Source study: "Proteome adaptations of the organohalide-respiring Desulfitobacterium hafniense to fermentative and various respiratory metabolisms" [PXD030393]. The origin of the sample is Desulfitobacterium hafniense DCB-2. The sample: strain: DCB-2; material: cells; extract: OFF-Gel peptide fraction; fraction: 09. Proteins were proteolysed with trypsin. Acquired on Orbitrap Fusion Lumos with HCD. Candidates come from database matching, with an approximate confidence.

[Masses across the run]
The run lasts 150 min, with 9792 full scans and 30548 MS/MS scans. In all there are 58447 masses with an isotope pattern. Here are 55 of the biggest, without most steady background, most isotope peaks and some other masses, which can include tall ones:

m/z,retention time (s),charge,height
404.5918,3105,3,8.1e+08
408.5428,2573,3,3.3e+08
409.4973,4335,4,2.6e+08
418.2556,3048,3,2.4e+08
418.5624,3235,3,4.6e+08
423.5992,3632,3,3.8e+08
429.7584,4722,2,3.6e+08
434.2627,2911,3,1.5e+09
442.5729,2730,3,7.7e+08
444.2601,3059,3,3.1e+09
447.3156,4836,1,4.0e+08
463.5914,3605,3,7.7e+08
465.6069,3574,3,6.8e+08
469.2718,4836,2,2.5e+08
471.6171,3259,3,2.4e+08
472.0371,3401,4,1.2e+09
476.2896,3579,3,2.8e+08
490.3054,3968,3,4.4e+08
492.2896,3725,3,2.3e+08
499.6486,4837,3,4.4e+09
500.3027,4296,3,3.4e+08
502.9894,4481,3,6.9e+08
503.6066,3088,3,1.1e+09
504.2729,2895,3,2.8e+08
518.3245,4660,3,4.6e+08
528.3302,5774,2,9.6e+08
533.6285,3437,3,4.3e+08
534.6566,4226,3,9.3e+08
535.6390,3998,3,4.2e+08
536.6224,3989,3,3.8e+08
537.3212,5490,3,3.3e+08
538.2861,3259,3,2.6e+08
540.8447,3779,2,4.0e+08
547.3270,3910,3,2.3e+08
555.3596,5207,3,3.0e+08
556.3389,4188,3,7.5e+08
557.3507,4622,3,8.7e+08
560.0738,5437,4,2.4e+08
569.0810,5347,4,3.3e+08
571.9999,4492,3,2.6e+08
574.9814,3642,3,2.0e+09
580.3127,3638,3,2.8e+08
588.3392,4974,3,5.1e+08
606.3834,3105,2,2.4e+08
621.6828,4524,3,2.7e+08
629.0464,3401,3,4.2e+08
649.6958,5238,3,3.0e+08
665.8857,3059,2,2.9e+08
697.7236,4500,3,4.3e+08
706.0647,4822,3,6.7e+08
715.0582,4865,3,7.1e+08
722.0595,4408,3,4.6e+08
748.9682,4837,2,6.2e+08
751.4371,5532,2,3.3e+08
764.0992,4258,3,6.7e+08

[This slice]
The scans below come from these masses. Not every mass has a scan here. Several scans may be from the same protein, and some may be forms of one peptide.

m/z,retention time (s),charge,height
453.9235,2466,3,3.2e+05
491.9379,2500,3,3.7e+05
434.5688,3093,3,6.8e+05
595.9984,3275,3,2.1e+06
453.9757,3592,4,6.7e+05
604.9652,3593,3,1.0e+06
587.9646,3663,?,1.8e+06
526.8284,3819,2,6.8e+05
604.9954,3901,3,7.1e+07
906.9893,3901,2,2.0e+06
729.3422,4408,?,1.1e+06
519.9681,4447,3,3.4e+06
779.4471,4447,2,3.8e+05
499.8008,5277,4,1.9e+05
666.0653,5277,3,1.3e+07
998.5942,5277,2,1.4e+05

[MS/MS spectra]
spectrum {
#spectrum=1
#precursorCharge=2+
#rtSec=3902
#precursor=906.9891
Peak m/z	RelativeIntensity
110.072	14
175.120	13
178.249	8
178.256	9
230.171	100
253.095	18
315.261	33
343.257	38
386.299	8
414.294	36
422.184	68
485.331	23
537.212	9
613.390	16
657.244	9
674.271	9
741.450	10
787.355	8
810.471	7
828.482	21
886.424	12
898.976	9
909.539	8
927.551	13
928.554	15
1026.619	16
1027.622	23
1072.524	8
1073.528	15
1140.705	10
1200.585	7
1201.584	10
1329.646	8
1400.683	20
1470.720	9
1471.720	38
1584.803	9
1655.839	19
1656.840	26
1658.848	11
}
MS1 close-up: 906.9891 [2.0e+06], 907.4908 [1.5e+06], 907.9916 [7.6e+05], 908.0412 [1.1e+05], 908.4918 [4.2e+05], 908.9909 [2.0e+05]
Peak assignments:
intact tag	230.171
y3	422.184
b1	343.257
b2	414.294
a1	315.261
b3	485.331
b6	828.482
int(HD)	253.095
b4	613.390
b8	1026.619
b7 isotope	928.554
H immonium	110.072
b7	927.551
y1	175.120
y7	886.424
b5	741.450
y4	537.212
y5	674.271
y13	1470.720
y5-NH3	657.244
y6	787.355
b7-H2O	909.539
y9	1072.524
a2	386.299
b6-H2O	810.471
y10	1200.585
Proposed peptide: (+229.16)-IAAQQSVVIHDSC(+57.02)R
Assignment confidence: almost certain
Protein: Cysteine-rich domain-containing protein (Dhaf_2911, B8FYL1)

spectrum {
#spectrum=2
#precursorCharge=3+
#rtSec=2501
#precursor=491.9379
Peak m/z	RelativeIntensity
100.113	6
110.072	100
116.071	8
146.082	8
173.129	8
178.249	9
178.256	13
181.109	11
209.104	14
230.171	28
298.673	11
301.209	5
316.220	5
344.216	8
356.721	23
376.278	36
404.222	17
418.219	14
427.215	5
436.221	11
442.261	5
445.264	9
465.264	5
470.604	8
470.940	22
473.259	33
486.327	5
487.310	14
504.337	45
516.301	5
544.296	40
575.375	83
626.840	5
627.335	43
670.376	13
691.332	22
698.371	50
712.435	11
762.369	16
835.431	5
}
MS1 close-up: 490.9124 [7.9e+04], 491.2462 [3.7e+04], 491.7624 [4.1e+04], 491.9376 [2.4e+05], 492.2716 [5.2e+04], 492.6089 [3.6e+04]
Peak assignments:
H immonium	110.072
y3	575.375
b5-CH4SO	698.371
y2	504.337
b4-CH4SO	627.335
b3	544.296
y1	376.278
b2	473.259
intact tag	230.171
y4(2+)	356.721
b4	691.332
b5	762.369
y2-NH3	487.310
int(AH)	209.104
int(AH-CO)	181.109
y4	712.435
a2	445.264
b1	344.216
prec-CH4SO(3+)	470.604
b6-CH4SO	835.431
a3	516.301
a1	316.220
y2-H2O	486.327
Proposed peptide: (+229.16)-NEAM(+15.99)AHAQK(+229.16)
Assignment confidence: almost certain
Protein: Dak phosphatase (Dhaf_3837, B8FS65)

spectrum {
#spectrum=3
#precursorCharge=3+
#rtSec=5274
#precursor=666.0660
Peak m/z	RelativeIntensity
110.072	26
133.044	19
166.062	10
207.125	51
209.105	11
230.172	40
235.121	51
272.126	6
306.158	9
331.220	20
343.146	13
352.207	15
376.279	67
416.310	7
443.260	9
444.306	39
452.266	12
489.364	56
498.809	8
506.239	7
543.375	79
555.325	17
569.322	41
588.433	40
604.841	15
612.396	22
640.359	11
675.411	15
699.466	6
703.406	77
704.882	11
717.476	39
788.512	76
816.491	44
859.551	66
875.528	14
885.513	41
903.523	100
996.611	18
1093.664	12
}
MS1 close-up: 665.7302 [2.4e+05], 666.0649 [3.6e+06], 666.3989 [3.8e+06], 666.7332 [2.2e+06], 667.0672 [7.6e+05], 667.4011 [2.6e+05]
Peak assignments:
b6	903.523
b3	543.375
b4	703.406
y5	788.512
y1	376.279
y6	859.551
y2	489.364
int(PH-CO)	207.125
int(PH)	235.121
b5	816.491
b6-H2O	885.513
b8(2+)	569.322
intact tag	230.172
y3	588.433
b2	444.306
y4	717.476
H immonium	110.072
b1	331.220
C(cam) immonium	133.044
y7	996.611
b9(2+)	604.841
a4	675.411
a6	875.528
y8	1093.664
b10(2+)	640.359
int(HA)	209.105
b11(2+)	704.882
int(PHA)	306.158
y7(2+)	498.809
a2	416.310
int(PHAAE)	506.239
int(AAE)	272.126
y4-H2O	699.466
Proposed peptide: (+229.16)-TIVC(+57.02)LSPHAAEVIK(+229.16)
Assignment confidence: almost certain
Protein: Cysteine-rich domain-containing protein (Dhaf_2911, B8FYL1)

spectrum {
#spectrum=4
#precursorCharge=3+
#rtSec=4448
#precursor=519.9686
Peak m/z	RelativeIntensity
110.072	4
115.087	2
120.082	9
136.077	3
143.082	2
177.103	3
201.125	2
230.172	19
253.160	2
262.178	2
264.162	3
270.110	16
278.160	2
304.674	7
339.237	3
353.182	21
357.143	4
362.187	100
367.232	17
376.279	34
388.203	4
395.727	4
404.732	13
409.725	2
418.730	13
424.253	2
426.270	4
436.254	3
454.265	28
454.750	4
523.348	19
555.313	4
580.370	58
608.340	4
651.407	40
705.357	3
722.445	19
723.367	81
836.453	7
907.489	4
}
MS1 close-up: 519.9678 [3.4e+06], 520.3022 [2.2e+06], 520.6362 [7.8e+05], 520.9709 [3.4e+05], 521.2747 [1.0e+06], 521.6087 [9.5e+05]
Peak assignments:
b5(2+)	362.187
b5	723.367
y3	580.370
y4	651.407
y1	376.279
b2	454.265
b5-H2O(2+)	353.182
y5	722.445
y2	523.348
intact tag	230.172
b1	367.232
int(PGD)	270.110
b6(2+)	418.730
F immonium	120.082
b6	836.453
b4(2+)	304.674
a2	426.270
b4	608.340
int(SPGD)	357.143
b7	907.489
H immonium	110.072
b5-H2O	705.357
b2-H2O	436.254
a1	339.237
int(AA-CO)	115.087
y2(2+)	262.178
int(AA)	143.082
b6-H2O(2+)	409.725
Proposed peptide: (+229.16)-HSPGDIAAGFK(+229.16)
Assignment confidence: almost certain
Protein: Stage 0 sporulation protein A homolog (Dhaf_1567, B8FP92)

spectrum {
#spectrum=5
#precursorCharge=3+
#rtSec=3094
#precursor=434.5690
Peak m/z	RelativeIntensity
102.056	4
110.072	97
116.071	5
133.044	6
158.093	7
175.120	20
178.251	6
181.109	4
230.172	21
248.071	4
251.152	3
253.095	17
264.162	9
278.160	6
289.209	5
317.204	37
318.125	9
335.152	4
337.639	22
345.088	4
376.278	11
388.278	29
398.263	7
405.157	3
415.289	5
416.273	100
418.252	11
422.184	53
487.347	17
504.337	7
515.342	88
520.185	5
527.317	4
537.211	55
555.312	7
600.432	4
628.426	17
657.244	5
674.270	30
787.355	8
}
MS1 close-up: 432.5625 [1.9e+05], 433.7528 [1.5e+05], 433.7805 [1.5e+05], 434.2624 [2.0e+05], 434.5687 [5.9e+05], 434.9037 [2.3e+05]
Relative to scan 1, the neutral mass is about 511.28 Da lighter. Recurring here: scan 1's y1, y3, y4, y5 and y6. Moved by the same mass: scan 1's b6 to 317.204 (b1 here), b7 to 416.273 (b2 here), b8 to 515.342 (b3 here).
Peak assignments:
b2	416.273
H immonium	110.072
b3	515.342
y4	537.211
y3	422.184
b1	317.204
y5	674.270
a2	388.278
y5(2+)	337.639
intact tag	230.172
y1	175.120
b4	628.426
int(HD)	253.095
a3	487.347
y2-NH3	318.125
y6	787.355
y1-NH3	158.093
b2-H2O	398.263
C(cam) immonium	133.044
a1	289.209
y4-NH3	520.185
y5-NH3	657.244
a4	600.432
y2	335.152
int(SC(+57.02))	248.071
y3-NH3	405.157
int(IH)	251.152
Proposed peptide: (+229.16)-SVVIHDSC(+57.02)R
Assignment confidence: almost certain
Protein: Cysteine-rich domain-containing protein (Dhaf_2911, B8FYL1)

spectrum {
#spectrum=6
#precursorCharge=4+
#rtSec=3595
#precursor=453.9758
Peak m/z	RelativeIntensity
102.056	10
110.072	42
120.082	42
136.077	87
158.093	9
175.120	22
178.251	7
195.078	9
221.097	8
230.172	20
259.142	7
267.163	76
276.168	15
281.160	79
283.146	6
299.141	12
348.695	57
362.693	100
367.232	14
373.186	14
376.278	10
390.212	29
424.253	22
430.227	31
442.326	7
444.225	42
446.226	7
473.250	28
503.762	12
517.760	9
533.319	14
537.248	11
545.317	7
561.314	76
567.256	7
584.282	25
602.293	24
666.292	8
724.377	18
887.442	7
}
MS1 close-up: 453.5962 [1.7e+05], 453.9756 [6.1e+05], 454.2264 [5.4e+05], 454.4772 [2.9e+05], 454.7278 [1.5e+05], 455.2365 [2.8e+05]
Peak assignments:
b4(2+)	362.693
Y immonium	136.077
b3(2+)	281.160
b3	561.314
F immonium	120.082
b5(2+)	444.225
H immonium	110.072
y3	390.212
y4-CH4SO	473.250
y5-CH4SO	602.293
b2	424.253
y1	175.120
intact tag	230.172
b4	724.377
y2	276.168
b1	367.232
y3-NH3	373.186
a3	533.319
y4	537.248
E immonium	102.056
y1-NH3	158.093
b6(2+)	517.760
y5	666.292
y2-NH3	259.142
b5	887.442
Proposed peptide: (+229.16)-HGHYYFIEM(+15.99)NTR
Assignment confidence: almost certain
Protein: Biotin carboxylase (Dhaf_3507, B8FQ64)

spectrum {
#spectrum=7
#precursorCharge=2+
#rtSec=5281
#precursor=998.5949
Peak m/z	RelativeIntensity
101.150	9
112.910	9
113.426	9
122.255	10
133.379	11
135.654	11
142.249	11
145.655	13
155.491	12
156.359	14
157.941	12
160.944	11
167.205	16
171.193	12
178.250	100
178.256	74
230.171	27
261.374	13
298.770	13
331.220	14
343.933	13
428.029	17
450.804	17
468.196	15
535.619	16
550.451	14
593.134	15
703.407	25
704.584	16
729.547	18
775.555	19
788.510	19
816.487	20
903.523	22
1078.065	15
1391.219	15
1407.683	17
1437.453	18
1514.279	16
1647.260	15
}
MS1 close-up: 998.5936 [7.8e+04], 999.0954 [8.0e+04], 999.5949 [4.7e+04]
The same neutral mass as scan 3, at another charge and at about the same time. Recurring here: that scan's b1, b4, b5, b6 and y5.
Peak assignments:
intact tag	230.171
b4	703.407
b6	903.523
b5	816.487
y5	788.510
b1	331.220
Proposed peptide: (+229.16)-TIVC(+57.02)LSPHAAEVIK(+229.16)
Assignment confidence: highly likely
Protein: Cysteine-rich domain-containing protein (Dhaf_2911, B8FYL1)

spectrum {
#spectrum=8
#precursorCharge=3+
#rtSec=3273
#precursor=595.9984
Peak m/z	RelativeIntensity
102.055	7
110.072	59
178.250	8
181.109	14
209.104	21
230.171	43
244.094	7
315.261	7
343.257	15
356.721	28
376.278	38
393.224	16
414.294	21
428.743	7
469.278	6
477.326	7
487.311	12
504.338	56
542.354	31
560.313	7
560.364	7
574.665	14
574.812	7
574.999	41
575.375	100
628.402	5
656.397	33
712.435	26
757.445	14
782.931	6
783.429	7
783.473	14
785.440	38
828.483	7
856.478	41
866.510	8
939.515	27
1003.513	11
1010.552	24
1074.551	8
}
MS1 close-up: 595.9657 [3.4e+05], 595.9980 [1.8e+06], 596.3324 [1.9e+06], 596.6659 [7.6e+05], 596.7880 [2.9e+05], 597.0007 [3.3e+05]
Relative to scan 2, the neutral mass is about 312.18 Da heavier. Recurring here: scan 2's y1, y2, y3, y4 and y4(2+). Moved by the same mass: that scan's b1 to 656.397 (b4 here), b2 to 785.440 (b5 here), b3 to 856.478 (b6 here), b4 to 1003.513 (b7 here), b5 to 1074.551 (b8 here).
Peak assignments:
y3	575.375
H immonium	110.072
y2	504.338
intact tag	230.171
b6	856.478
b5	785.440
y1	376.278
b4	656.397
b3	542.354
y4(2+)	356.721
b7-CH4SO	939.515
y4	712.435
b8-CH4SO	1010.552
b2	414.294
int(AH)	209.104
b1	343.257
y5	783.473
a5	757.445
prec-CH4SO(3+)	574.665
int(AH-CO)	181.109
y2-NH3	487.311
b7	1003.513
b8	1074.551
y6-CH4SO	866.510
int(NE)	244.094
a6	828.483
a1	315.261
E immonium	102.055
a4	628.402
Proposed peptide: (+229.16)-LAQNEAM(+15.99)AHAQK(+229.16)
Assignment confidence: almost certain
Protein: Dak phosphatase (Dhaf_3837, B8FS65)

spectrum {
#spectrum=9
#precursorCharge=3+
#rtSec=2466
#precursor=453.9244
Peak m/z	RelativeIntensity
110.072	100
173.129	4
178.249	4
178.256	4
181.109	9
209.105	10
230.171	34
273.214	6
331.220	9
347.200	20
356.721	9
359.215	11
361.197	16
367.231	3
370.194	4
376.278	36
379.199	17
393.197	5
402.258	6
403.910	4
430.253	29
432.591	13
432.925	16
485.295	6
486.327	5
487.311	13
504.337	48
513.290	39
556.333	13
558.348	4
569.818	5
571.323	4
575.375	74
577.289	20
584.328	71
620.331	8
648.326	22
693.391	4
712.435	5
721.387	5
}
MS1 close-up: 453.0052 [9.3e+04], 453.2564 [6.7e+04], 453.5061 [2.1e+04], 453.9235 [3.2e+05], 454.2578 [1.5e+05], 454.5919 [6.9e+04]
Compared with scan 2, the neutral mass is about 114.04 Da lighter. Recurring here: that scan's y1, y2, y3, y4 and y4(2+). Shifted by that mass: scan 2's b2 to 359.215 (b1 here), b3 to 430.253 (b2 here), b4 to 577.289 (b3 here), b5 to 648.326 (b4 here).
Peak assignments:
H immonium	110.072
y3	575.375
b4-CH4SO	584.328
y2	504.337
b3-CH4SO	513.290
y1	376.278
intact tag	230.171
b2	430.253
b4	648.326
b3	577.289
prec-CH4SO(3+) isotope	432.925
y2-NH3	487.311
prec-CH4SO(3+)	432.591
b1	359.215
int(AH)	209.105
y4(2+)	356.721
a1	331.220
int(AH-CO)	181.109
a4	620.331
a2	402.258
b5(2+)	393.197
y4	712.435
y2-H2O	486.327
b5-CH4SO	721.387
y3-NH3	558.348
Proposed peptide: (+229.16)-EAM(+15.99)AHAQK(+229.16)
Assignment confidence: almost certain
Protein: Dak phosphatase (Dhaf_3837, B8FS65)

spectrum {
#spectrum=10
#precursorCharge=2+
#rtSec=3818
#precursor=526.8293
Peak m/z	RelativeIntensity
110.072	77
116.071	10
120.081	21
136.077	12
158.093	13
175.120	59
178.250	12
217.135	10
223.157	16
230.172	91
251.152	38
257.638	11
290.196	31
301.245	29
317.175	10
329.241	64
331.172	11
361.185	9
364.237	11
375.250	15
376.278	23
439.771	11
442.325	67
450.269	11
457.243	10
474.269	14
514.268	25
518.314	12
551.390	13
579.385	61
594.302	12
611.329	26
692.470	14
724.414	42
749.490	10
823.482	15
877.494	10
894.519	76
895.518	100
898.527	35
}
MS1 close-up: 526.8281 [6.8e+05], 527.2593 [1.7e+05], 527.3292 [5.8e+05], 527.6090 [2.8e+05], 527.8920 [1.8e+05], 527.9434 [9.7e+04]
Peak assignments:
intact tag	230.172
H immonium	110.072
b2	442.325
b1	329.241
b3	579.385
y1	175.120
y6	724.414
int(IH)	251.152
a1	301.245
y5	611.329
int(IH-CO)	223.157
b5(2+)	375.250
y4	474.269
b4	692.470
a3	551.390
y1-NH3	158.093
y5-NH3	594.302
prec-NH3(2+)	518.314
b6(2+)	439.771
int(IHL)	364.237
y4-NH3	457.243
b5	749.490
y3	361.185
Proposed peptide: (+229.16)-VIHLGER
Assignment confidence: almost certain
Protein: Biotin carboxylase (Dhaf_3507, B8FQ64)

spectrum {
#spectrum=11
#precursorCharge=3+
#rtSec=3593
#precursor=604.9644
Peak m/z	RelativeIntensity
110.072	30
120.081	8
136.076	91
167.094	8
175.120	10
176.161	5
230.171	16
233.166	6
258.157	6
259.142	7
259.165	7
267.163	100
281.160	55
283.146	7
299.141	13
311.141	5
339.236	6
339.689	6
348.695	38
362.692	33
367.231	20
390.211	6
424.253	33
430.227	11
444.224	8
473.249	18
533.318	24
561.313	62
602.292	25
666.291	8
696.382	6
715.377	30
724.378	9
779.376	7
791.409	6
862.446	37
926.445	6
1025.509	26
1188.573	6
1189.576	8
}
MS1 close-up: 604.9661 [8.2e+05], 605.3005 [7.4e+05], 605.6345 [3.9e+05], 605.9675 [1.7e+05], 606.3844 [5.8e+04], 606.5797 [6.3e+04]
Same neutral mass as scan 6, at another charge and at about the same time. The peaks in common include scan 6's b3, b3(2+), b4, b4(2+), b5(2+), y1, y3 and y5.
Peak assignments:
Y immonium	136.076
b3	561.313
b3(2+)	281.160
y7-CH4SO	862.446
b4(2+)	362.692
b2	424.253
H immonium	110.072
y6-CH4SO	715.377
y8-CH4SO	1025.509
y5-CH4SO	602.292
a3	533.318
b1	367.231
y4-CH4SO	473.249
intact tag	230.171
y1	175.120
b4	724.378
b5(2+)	444.224
y5	666.291
y9-CH4SO isotope	1189.576
F immonium	120.081
int(YF-CO)	283.146
y6	779.376
y2-NH3	259.142
y9-CH4SO	1188.573
y7	926.445
y2-H2O	258.157
a4	696.382
y3	390.211
a1	339.236
int(YF)	311.141
Proposed peptide: (+229.16)-HGHYYFIEM(+15.99)NTR
Assignment confidence: almost certain
Protein: Biotin carboxylase (Dhaf_3507, B8FQ64)

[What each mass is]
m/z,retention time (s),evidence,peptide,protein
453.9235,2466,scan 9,(+229.16)-EAM(+15.99)AHAQK(+229.16),Dak phosphatase (B8FS65)
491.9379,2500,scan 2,(+229.16)-NEAM(+15.99)AHAQK(+229.16),Dak phosphatase (B8FS65)
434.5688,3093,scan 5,(+229.16)-SVVIHDSC(+57.02)R,Cysteine-rich domain-containing protein (B8FYL1)
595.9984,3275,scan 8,(+229.16)-LAQNEAM(+15.99)AHAQK(+229.16),Dak phosphatase (B8FS65)
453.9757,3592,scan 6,(+229.16)-HGHYYFIEM(+15.99)NTR,Biotin carboxylase (B8FQ64)
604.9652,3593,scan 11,(+229.16)-HGHYYFIEM(+15.99)NTR,Biotin carboxylase (B8FQ64)
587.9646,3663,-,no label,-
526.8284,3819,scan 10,(+229.16)-VIHLGER,Biotin carboxylase (B8FQ64)
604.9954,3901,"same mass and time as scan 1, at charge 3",(+229.16)-IAAQQSVVIHDSC(+57.02)R,Cysteine-rich domain-containing protein (B8FYL1)
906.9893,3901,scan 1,(+229.16)-IAAQQSVVIHDSC(+57.02)R,Cysteine-rich domain-containing protein (B8FYL1)
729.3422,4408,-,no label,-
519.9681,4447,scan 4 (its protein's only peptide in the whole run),(+229.16)-HSPGDIAAGFK(+229.16),Stage 0 sporulation protein A homolog (B8FP92) (rests on one peptide)
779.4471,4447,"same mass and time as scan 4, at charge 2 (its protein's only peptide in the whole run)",(+229.16)-HSPGDIAAGFK(+229.16),Stage 0 sporulation protein A homolog (B8FP92) (rests on one peptide)
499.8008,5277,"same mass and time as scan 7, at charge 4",(+229.16)-TIVC(+57.02)LSPHAAEVIK(+229.16),Cysteine-rich domain-containing protein (B8FYL1)
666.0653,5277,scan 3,(+229.16)-TIVC(+57.02)LSPHAAEVIK(+229.16),Cysteine-rich domain-containing protein (B8FYL1)
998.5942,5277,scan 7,(+229.16)-TIVC(+57.02)LSPHAAEVIK(+229.16),Cysteine-rich domain-containing protein (B8FYL1)

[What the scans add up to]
- Scans 1, 3, 5 and 7: 3 peptides of Cysteine-rich domain-containing protein (Dhaf_2911, B8FYL1). These scans cover residues 180-193 and 224-237 of its 339 residues.
- Scans 2, 8 and 9: 3 peptides of Dak phosphatase (Dhaf_3837, B8FS65). These scans cover residues 307-318 of its 560 residues.
- Scans 6, 10 and 11: 2 peptides of Biotin carboxylase (Dhaf_3507, B8FQ64). These scans cover residues 221-227 and 281-292 of its 448 residues.